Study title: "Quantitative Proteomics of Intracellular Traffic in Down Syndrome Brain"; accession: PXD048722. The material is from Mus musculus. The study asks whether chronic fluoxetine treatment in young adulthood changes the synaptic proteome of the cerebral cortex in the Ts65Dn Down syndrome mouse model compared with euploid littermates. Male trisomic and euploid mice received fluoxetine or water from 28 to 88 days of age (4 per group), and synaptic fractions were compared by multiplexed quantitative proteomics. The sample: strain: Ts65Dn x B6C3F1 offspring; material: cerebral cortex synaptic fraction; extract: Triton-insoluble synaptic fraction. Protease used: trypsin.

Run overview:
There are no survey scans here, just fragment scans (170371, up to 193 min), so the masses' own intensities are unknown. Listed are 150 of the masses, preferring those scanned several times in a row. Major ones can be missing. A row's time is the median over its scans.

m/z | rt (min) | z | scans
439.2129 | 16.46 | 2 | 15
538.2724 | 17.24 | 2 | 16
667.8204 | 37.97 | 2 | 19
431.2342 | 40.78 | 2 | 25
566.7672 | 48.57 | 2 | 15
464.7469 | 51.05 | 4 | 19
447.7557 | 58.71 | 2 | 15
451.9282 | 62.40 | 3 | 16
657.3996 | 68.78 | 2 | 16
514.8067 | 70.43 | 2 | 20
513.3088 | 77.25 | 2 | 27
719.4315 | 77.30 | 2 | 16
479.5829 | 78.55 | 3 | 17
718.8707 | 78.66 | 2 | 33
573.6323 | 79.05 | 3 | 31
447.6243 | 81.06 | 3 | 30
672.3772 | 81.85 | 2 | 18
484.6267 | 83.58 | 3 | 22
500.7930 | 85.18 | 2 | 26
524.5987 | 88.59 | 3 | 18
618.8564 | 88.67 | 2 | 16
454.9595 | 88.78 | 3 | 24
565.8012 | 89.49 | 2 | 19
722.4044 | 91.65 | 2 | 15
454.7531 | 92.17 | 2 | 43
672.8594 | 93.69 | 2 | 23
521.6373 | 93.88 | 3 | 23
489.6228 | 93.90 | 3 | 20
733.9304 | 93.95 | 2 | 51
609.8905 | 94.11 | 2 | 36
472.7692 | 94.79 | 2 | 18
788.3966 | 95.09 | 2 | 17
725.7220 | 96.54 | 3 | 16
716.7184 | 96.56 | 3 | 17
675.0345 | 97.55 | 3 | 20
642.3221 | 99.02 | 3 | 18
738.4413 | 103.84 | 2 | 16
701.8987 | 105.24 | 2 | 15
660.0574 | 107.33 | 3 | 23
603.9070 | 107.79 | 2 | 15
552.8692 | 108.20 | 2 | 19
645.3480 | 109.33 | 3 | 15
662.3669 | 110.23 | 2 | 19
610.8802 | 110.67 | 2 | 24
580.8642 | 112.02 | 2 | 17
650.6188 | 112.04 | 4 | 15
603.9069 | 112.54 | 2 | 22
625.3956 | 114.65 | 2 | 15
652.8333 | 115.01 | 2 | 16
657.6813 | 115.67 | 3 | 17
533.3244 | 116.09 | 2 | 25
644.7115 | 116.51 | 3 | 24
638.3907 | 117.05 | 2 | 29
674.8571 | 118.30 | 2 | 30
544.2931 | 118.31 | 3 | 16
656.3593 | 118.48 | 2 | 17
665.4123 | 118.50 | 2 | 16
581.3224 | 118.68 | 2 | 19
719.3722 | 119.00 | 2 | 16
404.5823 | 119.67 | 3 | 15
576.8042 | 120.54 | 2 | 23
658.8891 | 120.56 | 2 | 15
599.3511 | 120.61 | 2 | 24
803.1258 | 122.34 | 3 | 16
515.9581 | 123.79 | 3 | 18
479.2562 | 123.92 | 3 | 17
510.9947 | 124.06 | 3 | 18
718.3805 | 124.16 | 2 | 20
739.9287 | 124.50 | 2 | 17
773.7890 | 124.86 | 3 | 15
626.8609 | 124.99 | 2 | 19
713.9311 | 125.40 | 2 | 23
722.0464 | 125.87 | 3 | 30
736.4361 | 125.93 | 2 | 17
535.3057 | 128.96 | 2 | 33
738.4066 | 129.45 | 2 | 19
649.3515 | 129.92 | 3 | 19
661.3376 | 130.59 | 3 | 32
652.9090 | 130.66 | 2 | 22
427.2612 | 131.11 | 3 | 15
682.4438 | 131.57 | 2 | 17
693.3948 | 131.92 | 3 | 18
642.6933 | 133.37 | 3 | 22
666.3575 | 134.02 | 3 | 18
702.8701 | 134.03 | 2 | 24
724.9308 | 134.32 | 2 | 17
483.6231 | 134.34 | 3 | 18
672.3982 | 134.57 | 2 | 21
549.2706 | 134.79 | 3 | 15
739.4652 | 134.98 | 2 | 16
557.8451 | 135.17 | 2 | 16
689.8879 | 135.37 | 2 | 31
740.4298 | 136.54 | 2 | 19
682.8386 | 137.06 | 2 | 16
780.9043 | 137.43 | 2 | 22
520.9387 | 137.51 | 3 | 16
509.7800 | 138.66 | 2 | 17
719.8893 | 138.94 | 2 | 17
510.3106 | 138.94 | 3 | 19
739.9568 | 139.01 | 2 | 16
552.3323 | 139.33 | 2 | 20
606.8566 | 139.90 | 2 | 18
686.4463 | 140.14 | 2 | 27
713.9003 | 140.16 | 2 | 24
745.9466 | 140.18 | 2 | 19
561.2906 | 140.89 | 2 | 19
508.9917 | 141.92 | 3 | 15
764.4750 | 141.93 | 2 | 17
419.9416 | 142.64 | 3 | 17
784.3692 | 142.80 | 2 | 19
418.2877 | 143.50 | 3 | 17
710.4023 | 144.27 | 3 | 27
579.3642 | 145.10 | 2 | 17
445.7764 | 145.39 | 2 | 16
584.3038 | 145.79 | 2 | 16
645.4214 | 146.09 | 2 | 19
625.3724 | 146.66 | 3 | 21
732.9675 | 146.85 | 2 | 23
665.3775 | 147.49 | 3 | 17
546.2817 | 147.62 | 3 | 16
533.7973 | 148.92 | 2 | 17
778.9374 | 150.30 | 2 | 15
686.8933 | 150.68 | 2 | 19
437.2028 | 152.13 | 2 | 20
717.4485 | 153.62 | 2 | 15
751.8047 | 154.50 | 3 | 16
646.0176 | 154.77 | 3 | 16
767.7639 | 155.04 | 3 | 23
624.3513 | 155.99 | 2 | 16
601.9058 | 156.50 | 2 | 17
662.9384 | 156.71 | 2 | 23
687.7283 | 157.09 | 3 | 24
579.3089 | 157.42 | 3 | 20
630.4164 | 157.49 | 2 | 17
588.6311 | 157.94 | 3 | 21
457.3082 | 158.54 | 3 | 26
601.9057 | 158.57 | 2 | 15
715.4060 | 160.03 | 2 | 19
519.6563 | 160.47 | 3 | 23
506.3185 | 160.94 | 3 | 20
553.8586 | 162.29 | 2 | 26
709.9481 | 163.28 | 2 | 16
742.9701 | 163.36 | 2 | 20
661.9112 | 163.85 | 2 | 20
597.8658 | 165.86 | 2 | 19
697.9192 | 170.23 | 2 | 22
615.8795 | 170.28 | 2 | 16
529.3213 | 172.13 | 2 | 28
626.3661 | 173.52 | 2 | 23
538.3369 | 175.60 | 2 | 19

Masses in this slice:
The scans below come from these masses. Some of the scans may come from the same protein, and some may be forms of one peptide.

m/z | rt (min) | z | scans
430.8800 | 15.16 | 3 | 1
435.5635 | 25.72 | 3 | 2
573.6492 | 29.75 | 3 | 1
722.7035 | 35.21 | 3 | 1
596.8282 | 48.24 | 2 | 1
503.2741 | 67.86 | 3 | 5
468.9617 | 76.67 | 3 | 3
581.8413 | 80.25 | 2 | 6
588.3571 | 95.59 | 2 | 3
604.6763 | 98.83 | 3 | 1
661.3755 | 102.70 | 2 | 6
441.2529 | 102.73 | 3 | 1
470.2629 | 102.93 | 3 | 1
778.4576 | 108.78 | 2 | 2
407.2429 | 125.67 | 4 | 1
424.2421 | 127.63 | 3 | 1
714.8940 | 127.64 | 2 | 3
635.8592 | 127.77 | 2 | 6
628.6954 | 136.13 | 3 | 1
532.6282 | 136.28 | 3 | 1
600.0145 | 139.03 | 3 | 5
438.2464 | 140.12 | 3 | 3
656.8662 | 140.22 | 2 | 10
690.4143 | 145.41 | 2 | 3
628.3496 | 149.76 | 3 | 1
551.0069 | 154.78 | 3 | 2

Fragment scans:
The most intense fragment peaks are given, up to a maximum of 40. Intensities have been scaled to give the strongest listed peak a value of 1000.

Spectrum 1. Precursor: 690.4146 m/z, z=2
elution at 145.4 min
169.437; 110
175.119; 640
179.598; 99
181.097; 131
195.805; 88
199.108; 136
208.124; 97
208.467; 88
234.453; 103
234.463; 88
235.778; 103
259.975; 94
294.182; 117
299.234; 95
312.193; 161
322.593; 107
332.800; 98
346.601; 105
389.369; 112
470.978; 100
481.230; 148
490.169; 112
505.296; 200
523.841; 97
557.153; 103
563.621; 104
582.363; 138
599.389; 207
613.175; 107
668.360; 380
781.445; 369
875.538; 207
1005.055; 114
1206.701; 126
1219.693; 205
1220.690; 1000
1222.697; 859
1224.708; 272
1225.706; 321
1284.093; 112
Fragment annotation: y1 (175.119), y5 (599.389), y7 (875.538), b2 (505.296), b3 (668.360), b4 (781.445), y5-NH3 (582.363), int(IPT-H2O) (294.182), int(IPT) (312.193)
Potential peptides:
1. (tmtpro)-AEYIPTIIR (high)

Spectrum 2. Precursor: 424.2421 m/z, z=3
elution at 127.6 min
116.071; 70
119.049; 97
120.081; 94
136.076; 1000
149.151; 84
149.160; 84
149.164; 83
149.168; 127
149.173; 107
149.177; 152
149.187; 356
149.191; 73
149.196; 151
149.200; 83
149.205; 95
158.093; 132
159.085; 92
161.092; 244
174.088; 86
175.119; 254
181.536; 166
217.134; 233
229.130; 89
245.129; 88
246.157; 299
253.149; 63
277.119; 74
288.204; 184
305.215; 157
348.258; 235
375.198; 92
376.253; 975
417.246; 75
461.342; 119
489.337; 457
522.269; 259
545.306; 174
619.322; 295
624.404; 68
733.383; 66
Fragment annotation: y1 (175.119), y2 (246.157), y3 (375.198), y4 (522.269), y5 (619.322), b1 (376.253), b2 (489.337), y1-NH3 (158.093), y2-NH3 (229.130), a1 (348.258), a2 (461.342), a3 (624.404), int(PF-CO) (217.134), int(PF) (245.129), int(FE) (277.119), immonium F (120.081), immonium Y (136.076), intact tag (305.215)
Potential peptides:
1. (tmtpro)-ALYPFEAR (high)

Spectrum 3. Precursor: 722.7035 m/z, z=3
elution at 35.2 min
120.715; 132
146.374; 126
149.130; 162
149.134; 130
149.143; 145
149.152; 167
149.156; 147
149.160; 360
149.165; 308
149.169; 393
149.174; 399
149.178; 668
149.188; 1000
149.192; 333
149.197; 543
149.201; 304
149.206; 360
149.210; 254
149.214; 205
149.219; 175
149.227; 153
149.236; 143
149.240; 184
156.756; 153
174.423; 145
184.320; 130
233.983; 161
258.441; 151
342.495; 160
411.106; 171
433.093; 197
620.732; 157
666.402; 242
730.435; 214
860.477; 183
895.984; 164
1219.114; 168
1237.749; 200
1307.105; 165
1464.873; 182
Fragment annotation: no ion series assigned
Potential peptides: unidentified

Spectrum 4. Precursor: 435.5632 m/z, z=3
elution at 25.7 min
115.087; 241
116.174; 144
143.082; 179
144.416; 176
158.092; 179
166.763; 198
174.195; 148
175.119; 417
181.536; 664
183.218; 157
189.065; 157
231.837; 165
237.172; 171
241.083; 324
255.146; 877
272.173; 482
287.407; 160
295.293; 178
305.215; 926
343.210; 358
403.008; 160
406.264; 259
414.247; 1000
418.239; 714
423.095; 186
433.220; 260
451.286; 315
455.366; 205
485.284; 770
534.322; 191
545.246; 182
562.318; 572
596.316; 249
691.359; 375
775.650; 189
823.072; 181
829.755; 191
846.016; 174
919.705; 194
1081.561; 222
Fragment annotation: y1 (175.119), y2 (272.173), y3 (343.210), y4 (414.247), y5 (485.284), b2 (562.318), b3 (691.359), y1-NH3 (158.092), y2-NH3 (255.146), y6-H2O (596.316), a1 (406.264), a2 (534.322), int(AA-CO) (115.087), int(AA) (143.082), intact tag (305.215)
Potential peptides:
1. (tmtpro)-EQEEAAAPR (high)

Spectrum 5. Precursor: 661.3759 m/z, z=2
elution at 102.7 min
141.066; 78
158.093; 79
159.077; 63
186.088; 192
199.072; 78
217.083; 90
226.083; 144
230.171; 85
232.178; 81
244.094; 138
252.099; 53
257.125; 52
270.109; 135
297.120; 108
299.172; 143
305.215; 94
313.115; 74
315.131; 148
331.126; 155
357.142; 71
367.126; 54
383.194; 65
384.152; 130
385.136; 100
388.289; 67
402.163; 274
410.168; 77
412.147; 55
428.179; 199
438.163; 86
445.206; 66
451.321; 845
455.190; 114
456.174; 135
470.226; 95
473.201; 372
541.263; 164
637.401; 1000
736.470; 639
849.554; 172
Fragment annotation: y1 (451.321), y2 (637.401), y3 (736.470), y4 (849.554), b2 (159.077), b4 (402.163), b5 (473.201), b2-H2O (141.066), b3-H2O (270.109), b4-H2O (384.152), b4-NH3 (385.136), b5-H2O (455.190), b5-NH3 (456.174), a5 (445.206), int(NA-CO) (158.093), int(NA) (186.088), int(SE-H2O) (199.072), int(SE) (217.083), int(EN-H2O) (226.083), int(EN) (244.094), int(ENA-H2O) (297.120), int(NAI) (299.172), int(SEN-H2O) (313.115), int(ENA) (315.131), int(SEN) (331.126), intact tag (305.215)
Potential peptides:
1. ASENAIVWK(tmtpro) (high)

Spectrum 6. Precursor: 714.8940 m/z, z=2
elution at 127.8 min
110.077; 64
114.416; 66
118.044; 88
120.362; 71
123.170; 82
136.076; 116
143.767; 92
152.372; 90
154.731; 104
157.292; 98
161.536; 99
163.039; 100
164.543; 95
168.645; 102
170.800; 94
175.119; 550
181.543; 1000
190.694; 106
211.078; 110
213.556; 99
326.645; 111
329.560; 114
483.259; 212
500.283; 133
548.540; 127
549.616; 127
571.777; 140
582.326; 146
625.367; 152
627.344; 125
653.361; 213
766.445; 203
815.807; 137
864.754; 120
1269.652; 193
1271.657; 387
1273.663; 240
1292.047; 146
Fragment annotation: y1 (175.119), y4 (500.283), b2 (582.326), b3 (653.361), b4 (766.445), y4-NH3 (483.259), a3 (625.367), immonium Y (136.076)
Potential peptides:
1. (tmtpro)-YNALYPLDR (high)

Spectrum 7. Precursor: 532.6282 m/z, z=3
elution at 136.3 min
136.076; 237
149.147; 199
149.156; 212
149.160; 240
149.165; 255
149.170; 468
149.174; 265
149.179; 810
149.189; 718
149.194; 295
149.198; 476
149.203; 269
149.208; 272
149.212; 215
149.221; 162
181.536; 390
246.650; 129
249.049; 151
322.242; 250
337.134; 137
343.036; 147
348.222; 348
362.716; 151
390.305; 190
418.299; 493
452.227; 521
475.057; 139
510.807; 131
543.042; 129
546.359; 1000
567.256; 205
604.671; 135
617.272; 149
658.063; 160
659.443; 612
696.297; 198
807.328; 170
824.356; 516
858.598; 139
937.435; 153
Fragment annotation: y3 (452.227), y4 (567.256), y5 (696.297), y6 (824.356), y7 (937.435), b1 (418.299), b2 (546.359), b3 (659.443), y6-NH3 (807.328), a1 (390.305), immonium Y (136.076)
Potential peptides:
1. (tmtpro)-LQLLQEDYNR (high)

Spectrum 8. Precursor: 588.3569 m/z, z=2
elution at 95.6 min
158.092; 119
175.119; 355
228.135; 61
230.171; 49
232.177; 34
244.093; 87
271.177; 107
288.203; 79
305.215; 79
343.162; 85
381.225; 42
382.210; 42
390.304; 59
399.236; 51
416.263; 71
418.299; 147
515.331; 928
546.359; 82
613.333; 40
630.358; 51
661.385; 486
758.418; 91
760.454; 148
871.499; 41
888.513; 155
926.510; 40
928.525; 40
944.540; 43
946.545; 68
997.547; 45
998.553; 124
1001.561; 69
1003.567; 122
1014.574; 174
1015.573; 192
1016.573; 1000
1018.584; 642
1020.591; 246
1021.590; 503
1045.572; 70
Fragment annotation: y1 (175.119), y2 (288.203), y3 (416.263), y4 (515.331), y5 (630.358), y6 (758.418), b1 (418.299), b2 (546.359), b3 (661.385), b4 (760.454), b5 (888.513), y1-NH3 (158.092), y2-NH3 (271.177), y3-NH3 (399.236), y5-NH3 (613.333), a1 (390.304), int(VQ) (228.135), int(QD) (244.093), int(QDV) (343.162), intact tag (305.215)
Potential peptides:
1. (tmtpro)-LQDVQIR (high)

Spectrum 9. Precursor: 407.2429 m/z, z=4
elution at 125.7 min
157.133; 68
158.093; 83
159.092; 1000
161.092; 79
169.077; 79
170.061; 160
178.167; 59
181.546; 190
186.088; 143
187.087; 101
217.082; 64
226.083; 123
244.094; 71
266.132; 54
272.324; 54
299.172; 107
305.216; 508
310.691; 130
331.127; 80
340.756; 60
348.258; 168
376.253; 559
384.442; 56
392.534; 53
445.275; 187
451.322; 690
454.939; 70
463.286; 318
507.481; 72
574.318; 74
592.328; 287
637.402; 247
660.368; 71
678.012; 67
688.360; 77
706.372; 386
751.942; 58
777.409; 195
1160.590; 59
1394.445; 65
Against scan 5, this peptide measures about 304.21 Da heavier. The peaks in common include scan 5's y1 and y2. Shifted by that mass: that scan's b2 to 463.286, b4 to 706.372, b5 to 777.409.
Fragment annotation: y1 (451.322), y2 (637.402), b1 (376.253), b2 (463.286), b3 (592.328), b4 (706.372), b5 (777.409), y2-NH3 2+ (310.691), b2-H2O (445.275), b3-H2O (574.318), b4-H2O (688.360), a1 (348.258), int(NA-CO) (158.093), int(NA) (186.088), int(SE) (217.082), int(EN-H2O) (226.083), int(EN) (244.094), int(NAI) (299.172), int(SEN) (331.127), immonium W (159.092), intact tag (305.216)
Potential peptides:
1. (tmtpro)-ASENAIVWK(tmtpro) (high)

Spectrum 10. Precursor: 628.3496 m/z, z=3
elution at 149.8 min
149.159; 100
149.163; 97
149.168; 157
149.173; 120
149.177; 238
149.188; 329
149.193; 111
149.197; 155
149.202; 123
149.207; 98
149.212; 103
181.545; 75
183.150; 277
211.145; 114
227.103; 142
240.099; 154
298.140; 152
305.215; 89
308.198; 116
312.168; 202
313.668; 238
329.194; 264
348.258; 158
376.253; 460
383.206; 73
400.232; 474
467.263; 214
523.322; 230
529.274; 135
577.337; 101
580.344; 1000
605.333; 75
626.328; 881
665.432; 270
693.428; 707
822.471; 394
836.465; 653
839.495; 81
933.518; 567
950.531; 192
Fragment annotation: y3 (329.194), y4 (400.232), y5 (529.274), y6 (626.328), y6 2+ (313.668), y8 (836.465), y9 (933.518), y9 2+ (467.263), b1 (376.253), b2 (523.322), b3 (580.344), b4 (693.428), b5 (822.471), b6 (950.531), y3-NH3 (312.168), y4-NH3 (383.206), a1 (348.258), a4 (665.432), int(PL-CO) (183.150), int(PL) (211.145), int(PE) (227.103), int(PEA) (298.140), int(PPL) (308.198), int(PPLPEA) (605.333), intact tag (305.215)
Potential peptides:
1. (tmtpro)-AFGLEQPPLPEAPGR (high)

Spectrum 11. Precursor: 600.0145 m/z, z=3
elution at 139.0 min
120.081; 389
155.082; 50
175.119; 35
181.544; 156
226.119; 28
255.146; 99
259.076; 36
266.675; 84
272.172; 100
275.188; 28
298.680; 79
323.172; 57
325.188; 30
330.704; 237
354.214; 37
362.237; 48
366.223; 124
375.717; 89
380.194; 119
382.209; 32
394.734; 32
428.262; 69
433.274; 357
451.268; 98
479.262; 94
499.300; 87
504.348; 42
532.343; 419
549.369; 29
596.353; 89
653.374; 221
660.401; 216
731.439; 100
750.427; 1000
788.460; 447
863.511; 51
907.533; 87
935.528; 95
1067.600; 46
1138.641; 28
Fragment annotation: y1 (175.119), y2 (272.172), y4 (428.262), y5 (499.300), y6 (596.353), y6 2+ (298.680), y7 (653.374), y8 (750.427), y8 2+ (375.717), y9 (863.511), y11 (1067.600), y12 (1138.641), b1 (362.237), b2 (433.274), b3 (532.343), b4 (660.401), b5 (731.439), b6 (788.460), b7 (935.528), y2-NH3 (255.146), y3-NH3 (354.214), a3 (504.348), a7 (907.533), int(PG) (155.082), int(GPA) (226.119), int(PGPA) (323.172), int(PAGV) (325.188), int(PGPAG) (380.194), int(PGPAGV) (479.262), immonium F (120.081)
Potential peptides:
1. (tmtpro)-GAVQAGFLPGPAGVPR (high)

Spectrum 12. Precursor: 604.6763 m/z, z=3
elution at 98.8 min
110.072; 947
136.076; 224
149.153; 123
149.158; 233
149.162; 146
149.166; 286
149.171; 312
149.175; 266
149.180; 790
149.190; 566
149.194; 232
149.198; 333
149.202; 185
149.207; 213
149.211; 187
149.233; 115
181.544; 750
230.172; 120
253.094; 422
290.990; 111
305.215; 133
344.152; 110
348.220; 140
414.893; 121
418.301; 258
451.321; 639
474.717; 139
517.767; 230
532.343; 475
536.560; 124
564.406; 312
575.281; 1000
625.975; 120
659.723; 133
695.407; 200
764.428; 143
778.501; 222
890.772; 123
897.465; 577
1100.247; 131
Fragment annotation: y1 (451.321), y2 (564.406), y4 (778.501), b1 (418.301), b2 (532.343), b3 (695.407), b5 (897.465), b6 2+ (517.767), b7 2+ (575.281), b4-H2O (764.428), int(DH) (253.094), immonium H (110.072), immonium Y (136.076), intact tag (305.215)
Potential peptides:
1. (tmtpro)-LNYSDHDVIK(tmtpro) (high)

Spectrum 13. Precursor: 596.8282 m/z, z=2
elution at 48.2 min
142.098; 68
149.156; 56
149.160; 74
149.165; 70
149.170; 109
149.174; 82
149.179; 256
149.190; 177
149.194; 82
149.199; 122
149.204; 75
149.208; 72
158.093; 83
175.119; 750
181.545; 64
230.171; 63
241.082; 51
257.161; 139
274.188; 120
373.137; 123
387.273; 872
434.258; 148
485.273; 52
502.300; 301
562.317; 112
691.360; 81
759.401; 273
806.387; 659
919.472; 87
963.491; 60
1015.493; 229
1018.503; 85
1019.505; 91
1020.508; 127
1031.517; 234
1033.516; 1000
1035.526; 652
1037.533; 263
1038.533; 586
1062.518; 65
Fragment annotation: y1 (175.119), y2 (274.188), y3 (387.273), y4 (502.300), y6 (759.401), b1 (434.258), b2 (562.317), b3 (691.360), b4 (806.387), b5 (919.472), y1-NH3 (158.093), y2-NH3 (257.161), y4-NH3 (485.273), int(QED) (373.137)
Potential peptides:
1. (tmtpro)-EQEDIVR (high)

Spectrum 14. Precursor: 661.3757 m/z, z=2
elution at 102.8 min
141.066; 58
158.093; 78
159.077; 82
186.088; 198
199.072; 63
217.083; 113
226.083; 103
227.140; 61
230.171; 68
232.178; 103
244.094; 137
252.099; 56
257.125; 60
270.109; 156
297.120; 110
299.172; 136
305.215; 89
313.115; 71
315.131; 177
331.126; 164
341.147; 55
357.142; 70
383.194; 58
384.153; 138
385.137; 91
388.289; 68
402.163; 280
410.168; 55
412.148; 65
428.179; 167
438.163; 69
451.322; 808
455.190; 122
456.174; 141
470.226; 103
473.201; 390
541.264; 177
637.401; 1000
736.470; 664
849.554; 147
The same precursor as scan 5 and at about the same time. The peaks in common include scan 5's b2, b4, b5, y1, y2, y3 and y4.
Fragment annotation: y1 (451.322), y2 (637.401), y3 (736.470), y4 (849.554), b2 (159.077), b4 (402.163), b5 (473.201), b2-H2O (141.066), b3-H2O (270.109), b4-H2O (384.153), b4-NH3 (385.137), b5-H2O (455.190), b5-NH3 (456.174), int(NA-CO) (158.093), int(NA) (186.088), int(SE-H2O) (199.072), int(SE) (217.083), int(EN-H2O) (226.083), int(EN) (244.094), int(ENA-H2O) (297.120), int(NAI) (299.172), int(SEN-H2O) (313.115), int(ENA) (315.131), int(SEN) (331.126), intact tag (305.215)
Potential peptides:
1. ASENAIVWK(tmtpro) (high)

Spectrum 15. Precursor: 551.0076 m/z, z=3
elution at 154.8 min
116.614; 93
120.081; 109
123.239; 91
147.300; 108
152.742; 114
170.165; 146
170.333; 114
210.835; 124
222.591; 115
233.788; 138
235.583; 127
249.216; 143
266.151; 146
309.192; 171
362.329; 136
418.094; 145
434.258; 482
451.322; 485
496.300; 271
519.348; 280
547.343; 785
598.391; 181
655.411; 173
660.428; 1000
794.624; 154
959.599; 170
Fragment annotation: y1 (451.322), y2 (598.391), y3 (655.411), y7 2+ (496.300), b1 (434.258), b2 (547.343), b3 (660.428), a2 (519.348), int(PPA) (266.151), immonium F (120.081)
Potential peptides:
1. (tmtpro)-ELLPPAAGFK(tmtpro) (high)

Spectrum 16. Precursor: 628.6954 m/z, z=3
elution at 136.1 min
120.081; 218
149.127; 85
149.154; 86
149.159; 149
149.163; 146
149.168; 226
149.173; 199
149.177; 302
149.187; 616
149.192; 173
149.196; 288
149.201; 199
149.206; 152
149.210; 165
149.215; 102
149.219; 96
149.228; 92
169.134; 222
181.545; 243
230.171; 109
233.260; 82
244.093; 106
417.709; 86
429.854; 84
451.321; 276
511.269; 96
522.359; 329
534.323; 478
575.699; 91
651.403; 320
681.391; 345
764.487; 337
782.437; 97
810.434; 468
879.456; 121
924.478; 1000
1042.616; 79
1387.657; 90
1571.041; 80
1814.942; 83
Fragment annotation: y1 (451.321), y2 (522.359), y3 (651.403), y4 (764.487), b2 (534.323), b3 (681.391), b4 (810.434), b5 (924.478), a4 (782.437), int(EN) (244.093), immonium F (120.081)
Potential peptides:
1. (tmtpro)-TQFENPVLEAK(tmtpro) (high)

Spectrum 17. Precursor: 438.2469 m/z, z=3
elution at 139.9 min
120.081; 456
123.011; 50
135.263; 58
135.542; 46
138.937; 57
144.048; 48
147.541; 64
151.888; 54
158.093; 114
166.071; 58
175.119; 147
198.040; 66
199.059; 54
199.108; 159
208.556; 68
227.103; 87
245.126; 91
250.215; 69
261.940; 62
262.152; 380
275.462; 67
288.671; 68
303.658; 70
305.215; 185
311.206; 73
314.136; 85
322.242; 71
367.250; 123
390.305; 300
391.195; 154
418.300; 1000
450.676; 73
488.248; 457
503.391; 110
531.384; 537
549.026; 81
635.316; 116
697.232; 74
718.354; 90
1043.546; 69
Fragment annotation: y1 (175.119), y2 (262.152), y3 (391.195), y4 (488.248), y5 (635.316), b1 (418.300), b2 (531.384), y1-NH3 (158.093), y2-NH3 (245.126), y6-CH4SO (718.354), a1 (390.305), a2 (503.391), int(PE-CO) (199.108), int(PE) (227.103), int(PES) (314.136), immonium F (120.081), intact tag (305.215)
Potential peptides:
1. (tmtpro)-LLM(ox)FPESR (high)

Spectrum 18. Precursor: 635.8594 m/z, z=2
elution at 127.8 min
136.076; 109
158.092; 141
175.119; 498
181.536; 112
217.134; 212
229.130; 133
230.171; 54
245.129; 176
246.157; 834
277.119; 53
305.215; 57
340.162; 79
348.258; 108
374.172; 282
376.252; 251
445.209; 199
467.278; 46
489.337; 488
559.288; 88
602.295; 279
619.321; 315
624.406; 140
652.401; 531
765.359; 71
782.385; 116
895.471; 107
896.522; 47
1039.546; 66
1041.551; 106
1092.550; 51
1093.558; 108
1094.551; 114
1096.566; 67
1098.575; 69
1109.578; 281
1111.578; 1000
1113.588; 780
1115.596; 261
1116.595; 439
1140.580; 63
Same neutral mass as scan 2, at another charge and at about the same time. Recurring here: scan 2's b1, b2, y1, y2 and y5.
Fragment annotation: y1 (175.119), y2 (246.157), y5 (619.321), y6 (782.385), y7 (895.471), b1 (376.252), b2 (489.337), b3 (652.401), b5 (896.522), y1-NH3 (158.092), y2-NH3 (229.130), y5-NH3 (602.295), y6-NH3 (765.359), a1 (348.258), a3 (624.406), int(PF-CO) (217.134), int(PF) (245.129), int(FE) (277.119), int(PFE) (374.172), int(PFEA) (445.209), immonium Y (136.076), intact tag (305.215)
Potential peptides:
1. (tmtpro)-ALYPFEAR (high)

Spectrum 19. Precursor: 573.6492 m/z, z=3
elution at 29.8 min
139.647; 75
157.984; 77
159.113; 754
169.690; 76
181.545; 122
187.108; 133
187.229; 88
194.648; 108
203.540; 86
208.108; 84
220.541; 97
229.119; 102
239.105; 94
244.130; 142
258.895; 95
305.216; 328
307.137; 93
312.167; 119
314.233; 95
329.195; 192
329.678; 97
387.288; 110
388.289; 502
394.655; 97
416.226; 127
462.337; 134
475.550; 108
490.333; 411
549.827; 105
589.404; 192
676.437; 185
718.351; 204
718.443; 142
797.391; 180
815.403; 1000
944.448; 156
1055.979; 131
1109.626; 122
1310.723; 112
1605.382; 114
Fragment annotation: y3 (329.195), y4 (416.226), y7 (718.351), y8 (815.403), y9 (944.448), b2 (187.108), b3 (244.130), b4 (676.437), y3-NH3 (312.167), y8-H2O (797.391), a2 (159.113), int(VE) (229.119), int(GK(tmtpro)-CO) (462.337), int(GK(tmtpro)) (490.333), int(VGK(tmtpro)) (589.404), int(GK(tmtpro)VE) (718.443), intact tag (305.216)
Potential peptides:
1. SVGK(tmtpro)VEPSSQSPGR (high)

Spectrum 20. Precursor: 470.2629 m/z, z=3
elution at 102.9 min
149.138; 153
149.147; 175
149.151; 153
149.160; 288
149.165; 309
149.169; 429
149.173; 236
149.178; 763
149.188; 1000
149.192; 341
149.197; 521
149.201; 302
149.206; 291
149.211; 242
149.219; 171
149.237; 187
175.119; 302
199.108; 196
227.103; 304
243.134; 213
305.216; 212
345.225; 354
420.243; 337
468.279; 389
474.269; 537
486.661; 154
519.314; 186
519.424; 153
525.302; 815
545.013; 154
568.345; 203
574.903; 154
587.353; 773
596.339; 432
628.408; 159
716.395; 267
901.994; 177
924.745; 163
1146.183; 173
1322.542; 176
Fragment annotation: y1 (175.119), y3 (345.225), y4 (474.269), y5 (587.353), y6 (716.395), b1 (468.279), b2 (525.302), b3 (596.339), a3 (568.345), intact tag (305.216)
Potential peptides:
1. (tmtpro)-YGAPELEVAR (high)

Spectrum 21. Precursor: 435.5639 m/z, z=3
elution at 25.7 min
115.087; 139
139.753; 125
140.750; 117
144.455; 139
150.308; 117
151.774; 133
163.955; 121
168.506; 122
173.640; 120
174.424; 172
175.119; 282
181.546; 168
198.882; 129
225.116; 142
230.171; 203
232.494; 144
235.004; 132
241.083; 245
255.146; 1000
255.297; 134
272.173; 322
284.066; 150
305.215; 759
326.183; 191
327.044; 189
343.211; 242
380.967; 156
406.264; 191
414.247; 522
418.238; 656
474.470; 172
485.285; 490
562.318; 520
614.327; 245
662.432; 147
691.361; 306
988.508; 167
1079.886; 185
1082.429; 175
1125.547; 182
Same precursor as scan 4 and at about the same time. The peaks in common include scan 4's b2, b3, y1, y2, y3, y4 and y5.
Fragment annotation: y1 (175.119), y2 (272.173), y3 (343.211), y4 (414.247), y5 (485.285), y6 (614.327), b2 (562.318), b3 (691.361), y2-NH3 (255.146), y3-NH3 (326.183), a1 (406.264), intact tag (305.215)
Potential peptides:
1. (tmtpro)-EQEEAAAPR (high)

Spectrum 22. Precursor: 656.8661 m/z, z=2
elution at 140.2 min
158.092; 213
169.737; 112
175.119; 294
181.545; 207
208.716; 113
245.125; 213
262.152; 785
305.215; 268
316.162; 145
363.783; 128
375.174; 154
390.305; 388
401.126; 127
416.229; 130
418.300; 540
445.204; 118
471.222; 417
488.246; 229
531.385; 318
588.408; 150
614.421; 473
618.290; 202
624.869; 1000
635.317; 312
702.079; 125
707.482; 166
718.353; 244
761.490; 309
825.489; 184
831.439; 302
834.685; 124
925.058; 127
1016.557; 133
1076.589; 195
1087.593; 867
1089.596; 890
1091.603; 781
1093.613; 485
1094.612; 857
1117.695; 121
Same neutral mass as scan 17, in a different charge state and at about the same time. The peaks in common include that scan's b1, b2, y1, y2, y4 and y5.
Fragment annotation: y1 (175.119), y2 (262.152), y4 (488.246), y5 (635.317), b1 (418.300), b2 (531.385), b4 (825.489), y1-NH3 (158.092), y2-NH3 (245.125), y4-NH3 (471.222), y5-NH3 (618.290), y6-CH4SO (718.353), y7-CH4SO (831.439), b3-CH4SO (614.421), b4-CH4SO (761.490), a1 (390.305), precursor-CH4SO 2+ (624.869), intact tag (305.215)
Potential peptides:
1. (tmtpro)-LLM(ox)FPESR (high)

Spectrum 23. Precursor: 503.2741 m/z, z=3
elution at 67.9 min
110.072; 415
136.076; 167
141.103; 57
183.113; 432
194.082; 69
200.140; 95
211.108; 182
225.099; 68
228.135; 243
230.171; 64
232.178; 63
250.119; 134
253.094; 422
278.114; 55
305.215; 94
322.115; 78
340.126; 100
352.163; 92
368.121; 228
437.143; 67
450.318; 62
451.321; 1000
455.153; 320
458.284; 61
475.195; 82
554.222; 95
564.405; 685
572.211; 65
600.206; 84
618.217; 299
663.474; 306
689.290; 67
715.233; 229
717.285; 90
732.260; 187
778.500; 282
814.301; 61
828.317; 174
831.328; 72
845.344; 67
Against scan 12, this peptide measures about 304.21 Da lighter. Shared peaks include that scan's y1, y2 and y4. Moved by the same mass: scan 12's b2 to 228.135.
Fragment annotation: y1 (451.321), y2 (564.405), y3 (663.474), y4 (778.500), y5 2+ (458.284), b2 (228.135), b7 (845.344), b2-NH3 (211.108), b7-NH3 (828.317), a2 (200.140), int(DH-CO) (225.099), int(NY-CO) (250.119), int(DH) (253.094), int(NY) (278.114), int(SDH-H2O) (322.115), int(SDH) (340.126), int(HDV) (352.163), int(DHD) (368.121), int(SDHD) (455.153), immonium H (110.072), immonium Y (136.076), intact tag (305.215)
Potential peptides:
1. LNYSDHDVIK(tmtpro) (high)

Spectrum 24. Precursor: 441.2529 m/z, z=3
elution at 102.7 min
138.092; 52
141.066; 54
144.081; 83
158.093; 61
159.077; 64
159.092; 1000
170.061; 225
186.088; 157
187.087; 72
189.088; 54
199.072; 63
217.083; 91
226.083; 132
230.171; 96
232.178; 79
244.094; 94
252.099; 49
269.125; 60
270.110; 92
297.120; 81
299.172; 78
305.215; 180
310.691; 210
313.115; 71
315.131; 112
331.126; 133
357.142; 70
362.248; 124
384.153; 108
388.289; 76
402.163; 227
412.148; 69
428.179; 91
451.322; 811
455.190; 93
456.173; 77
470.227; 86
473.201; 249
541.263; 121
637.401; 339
The same neutral mass as scan 14, at another charge and at about the same time. Shared peaks include scan 14's b2, b4, b5, y1 and y2.
Fragment annotation: y1 (451.322), y2 (637.401), b2 (159.077), b4 (402.163), b5 (473.201), y2-NH3 2+ (310.691), b2-H2O (141.066), b3-H2O (270.110), b4-H2O (384.153), b5-H2O (455.190), b5-NH3 (456.173), int(NA-CO) (158.093), int(NA) (186.088), int(SE-CO) (189.088), int(SE-H2O) (199.072), int(SE) (217.083), int(EN-H2O) (226.083), int(EN) (244.094), int(ENA-H2O) (297.120), int(NAI) (299.172), int(SEN-H2O) (313.115), int(ENA) (315.131), int(SEN) (331.126), immonium W (159.092), intact tag (305.215)
Potential peptides:
1. ASENAIVWK(tmtpro) (high)

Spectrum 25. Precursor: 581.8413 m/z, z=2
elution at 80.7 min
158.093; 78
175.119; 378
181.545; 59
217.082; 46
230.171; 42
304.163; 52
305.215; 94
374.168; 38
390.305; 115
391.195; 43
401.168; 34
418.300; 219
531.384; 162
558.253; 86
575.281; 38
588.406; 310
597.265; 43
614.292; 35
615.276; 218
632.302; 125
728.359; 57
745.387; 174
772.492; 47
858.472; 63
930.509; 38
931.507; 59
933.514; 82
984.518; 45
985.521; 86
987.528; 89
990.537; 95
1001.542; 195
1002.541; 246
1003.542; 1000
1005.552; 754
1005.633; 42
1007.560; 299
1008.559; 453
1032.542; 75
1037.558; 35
Fragment annotation: y1 (175.119), y2 (304.163), y3 (391.195), y5 (575.281), y6 (632.302), y7 (745.387), b1 (418.300), b2 (531.384), b3 (588.406), b5 (772.492), y1-NH3 (158.093), y3-NH3 (374.168), y5-NH3 (558.253), y6-H2O (614.292), y6-NH3 (615.276), y7-NH3 (728.359), a1 (390.305), int(PSSE) (401.168), intact tag (305.215)
Potential peptides:
1. (tmtpro)-LLGPSSER (high)

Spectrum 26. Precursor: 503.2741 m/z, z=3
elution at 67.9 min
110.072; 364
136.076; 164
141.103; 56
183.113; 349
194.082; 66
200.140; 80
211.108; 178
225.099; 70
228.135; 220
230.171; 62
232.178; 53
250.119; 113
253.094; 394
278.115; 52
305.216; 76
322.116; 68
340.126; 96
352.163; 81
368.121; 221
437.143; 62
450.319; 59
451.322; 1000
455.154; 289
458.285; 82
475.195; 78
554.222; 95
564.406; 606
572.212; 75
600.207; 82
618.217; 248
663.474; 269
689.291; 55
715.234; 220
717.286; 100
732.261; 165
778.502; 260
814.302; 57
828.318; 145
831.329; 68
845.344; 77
The same precursor as scan 23 and at about the same time. Recurring here: scan 23's b2, b7, y1, y2, y3, y4 and y5 2+.
Fragment annotation: y1 (451.322), y2 (564.406), y3 (663.474), y4 (778.502), y5 2+ (458.285), b2 (228.135), b7 (845.344), b2-NH3 (211.108), b7-NH3 (828.318), a2 (200.140), int(DH-CO) (225.099), int(NY-CO) (250.119), int(DH) (253.094), int(NY) (278.115), int(SDH-H2O) (322.116), int(SDH) (340.126), int(HDV) (352.163), int(DHD) (368.121), int(SDHD) (455.154), immonium H (110.072), immonium Y (136.076), intact tag (305.216)
Potential peptides:
1. LNYSDHDVIK(tmtpro) (high)

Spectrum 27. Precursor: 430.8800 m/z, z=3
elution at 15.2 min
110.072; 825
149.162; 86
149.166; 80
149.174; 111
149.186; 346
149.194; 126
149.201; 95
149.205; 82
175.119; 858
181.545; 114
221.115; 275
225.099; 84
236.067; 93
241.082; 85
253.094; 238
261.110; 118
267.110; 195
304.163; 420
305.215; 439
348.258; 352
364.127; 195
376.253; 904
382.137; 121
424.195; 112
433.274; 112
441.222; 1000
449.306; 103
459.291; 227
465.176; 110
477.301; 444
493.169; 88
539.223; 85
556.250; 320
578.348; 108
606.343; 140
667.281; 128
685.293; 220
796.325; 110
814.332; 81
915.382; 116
Fragment annotation: y1 (175.119), y2 (304.163), y3 (441.222), y3 2+ (221.115), y4 (556.250), y5 (685.293), y6 (814.332), y7 (915.382), b1 (376.253), b2 (477.301), b3 (606.343), y3-NH3 (424.195), y4-NH3 (539.223), y5-H2O (667.281), y6-H2O (796.325), b2-H2O (459.291), a1 (348.258), a2 (449.306), a3 (578.348), int(DH-CO) (225.099), int(DH) (253.094), int(HE) (267.110), int(EDH-H2O) (364.127), int(EDH) (382.137), immonium H (110.072), intact tag (305.215)
Potential peptides:
1. (tmtpro)-ATEEDHER (high)

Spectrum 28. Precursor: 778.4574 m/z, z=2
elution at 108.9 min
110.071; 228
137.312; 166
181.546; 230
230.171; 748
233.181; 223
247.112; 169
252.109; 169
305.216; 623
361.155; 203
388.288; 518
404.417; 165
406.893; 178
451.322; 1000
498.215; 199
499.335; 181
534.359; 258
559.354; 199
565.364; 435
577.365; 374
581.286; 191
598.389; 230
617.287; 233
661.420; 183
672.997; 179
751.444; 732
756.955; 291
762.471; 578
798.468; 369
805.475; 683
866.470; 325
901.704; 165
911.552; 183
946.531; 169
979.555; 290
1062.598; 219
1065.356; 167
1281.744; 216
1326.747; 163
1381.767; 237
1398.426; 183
Fragment annotation: y1 (451.322), y2 (565.364), y3 (751.444), b5 (805.475), intact tag (305.216)
Potential peptides:
1. (tmtpro)-SNSVIWNK(tmtpro) (low)

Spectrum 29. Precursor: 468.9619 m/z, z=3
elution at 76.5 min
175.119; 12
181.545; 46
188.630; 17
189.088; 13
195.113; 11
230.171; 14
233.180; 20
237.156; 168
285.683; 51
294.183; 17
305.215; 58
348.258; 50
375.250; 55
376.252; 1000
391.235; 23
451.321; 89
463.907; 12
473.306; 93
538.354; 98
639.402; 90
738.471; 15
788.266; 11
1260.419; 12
Fragment annotation: y1 (451.321), y2 (538.354), y3 (639.402), y4 (738.471), b1 (376.252), b2 (473.306), a1 (348.258), int(TS) (189.088), int(PP) (195.113), int(PPV) (294.183), int(PPPV) (391.235), intact tag (305.215)
Potential peptides:
1. (tmtpro)-APPPVTSK(tmtpro) (high)

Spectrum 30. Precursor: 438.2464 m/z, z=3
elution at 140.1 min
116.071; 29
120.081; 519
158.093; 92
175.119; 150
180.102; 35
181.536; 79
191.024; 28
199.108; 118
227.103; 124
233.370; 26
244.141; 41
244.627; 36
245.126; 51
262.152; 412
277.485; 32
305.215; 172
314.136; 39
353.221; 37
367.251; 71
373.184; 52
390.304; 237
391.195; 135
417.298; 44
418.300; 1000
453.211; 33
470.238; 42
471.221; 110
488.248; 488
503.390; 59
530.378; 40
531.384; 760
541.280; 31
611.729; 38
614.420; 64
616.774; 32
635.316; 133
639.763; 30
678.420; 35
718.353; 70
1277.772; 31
The same neutral mass as scan 22, at another charge and at about the same time. The peaks in common include scan 22's b1, b2, y1, y2, y4 and y5.
Fragment annotation: y1 (175.119), y2 (262.152), y3 (391.195), y4 (488.248), y4 2+ (244.627), y5 (635.316), b1 (418.300), b2 (531.384), b3 (678.420), y1-NH3 (158.093), y2-H2O (244.141), y2-NH3 (245.126), y3-H2O (373.184), y4-H2O (470.238), y4-NH3 (471.221), y6-CH4SO (718.353), b3-CH4SO (614.420), a1 (390.304), a2 (503.390), int(PE-CO) (199.108), int(PE) (227.103), int(PES) (314.136), immonium F (120.081), intact tag (305.215)
Potential peptides:
1. (tmtpro)-LLM(ox)FPESR (high)

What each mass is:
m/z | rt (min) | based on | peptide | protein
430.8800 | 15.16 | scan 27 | (tmtpro)-ATEEDHER | Erc1
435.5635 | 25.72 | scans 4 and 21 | (tmtpro)-EQEEAAAPR | Exoc8
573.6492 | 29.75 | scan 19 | SVGK(tmtpro)VEPSSQSPGR | Erc1
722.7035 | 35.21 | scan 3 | unknown | -
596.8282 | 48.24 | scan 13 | (tmtpro)-EQEDIVR | Itsn2
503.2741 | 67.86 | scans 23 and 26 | LNYSDHDVIK(tmtpro) | Ap2m1
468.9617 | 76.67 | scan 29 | (tmtpro)-APPPVTSK(tmtpro) | Exoc8
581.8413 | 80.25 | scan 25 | (tmtpro)-LLGPSSER | Itsn2
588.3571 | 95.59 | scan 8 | (tmtpro)-LQDVQIR | Itsn2 (or a close relative)
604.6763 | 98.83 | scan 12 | (tmtpro)-LNYSDHDVIK(tmtpro) | Ap2m1
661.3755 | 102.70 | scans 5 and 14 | ASENAIVWK(tmtpro) | Ap2m1
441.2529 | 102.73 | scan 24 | ASENAIVWK(tmtpro) | Ap2m1
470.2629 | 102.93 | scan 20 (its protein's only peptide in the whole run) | (tmtpro)-YGAPELEVAR | Serinc5 (rests on one peptide)
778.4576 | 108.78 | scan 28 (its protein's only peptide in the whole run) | (tmtpro)-SNSVIWNK(tmtpro) (only a guess) | Adamts12, if the peptide is right (rests on one peptide)
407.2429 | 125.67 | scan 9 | (tmtpro)-ASENAIVWK(tmtpro) | Ap2m1
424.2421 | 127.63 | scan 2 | (tmtpro)-ALYPFEAR | Itsn2
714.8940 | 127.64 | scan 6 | (tmtpro)-YNALYPLDR | Exoc8
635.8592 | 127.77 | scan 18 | (tmtpro)-ALYPFEAR | Itsn2
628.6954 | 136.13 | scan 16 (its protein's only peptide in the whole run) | (tmtpro)-TQFENPVLEAK(tmtpro) | Magi2 (rests on one peptide)
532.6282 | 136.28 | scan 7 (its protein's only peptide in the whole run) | (tmtpro)-LQLLQEDYNR | Arhgef12 (rests on one peptide)
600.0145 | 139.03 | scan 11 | (tmtpro)-GAVQAGFLPGPAGVPR | Exoc8
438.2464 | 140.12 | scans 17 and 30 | (tmtpro)-LLM(ox)FPESR | Exoc8
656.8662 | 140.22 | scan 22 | (tmtpro)-LLM(ox)FPESR | Exoc8
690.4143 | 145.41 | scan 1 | (tmtpro)-AEYIPTIIR | Nsmf
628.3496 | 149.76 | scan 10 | (tmtpro)-AFGLEQPPLPEAPGR | Nsmf
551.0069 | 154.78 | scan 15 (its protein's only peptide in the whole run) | (tmtpro)-ELLPPAAGFK(tmtpro) | Xxylt1 (rests on one peptide)

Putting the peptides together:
- Scans 1 and 10: 2 peptides of NMDA receptor synaptonuclear signaling and neuronal migration factor (Nsmf, Q99NF2). These scans cover residues 183-197 and 360-368 of its 532 residues.
- Scans 2, 8, 13, 18 and 25: 4 peptides of Intersectin-2 (Itsn2, Q9Z0R6). These scans cover residues 478-484, 510-516, 725-732 and 1075-1082 of its 1659 residues. 1 of the peptides could also come from a close relative.
- Scans 4, 6, 11, 17, 21, 22, 29 and 30: 5 peptides of Exocyst complex component 8 (Exoc8, Q6PGF7). These scans cover residues 124-139, 218-226, 244-251 and 282-298 of its 716 residues.
- Scans 5, 9, 12, 14, 23, 24 and 26: 2 peptides of AP-2 complex subunit mu (Ap2m1, P84091). These scans cover residues 346-354 and 411-420 of its 435 residues.
- Scans 19 and 27: 2 peptides of ELKS/Rab6-interacting/CAST family member 1 (Erc1, Q99MI1). These scans cover residues 7-20 and 325-332 of its 1120 residues.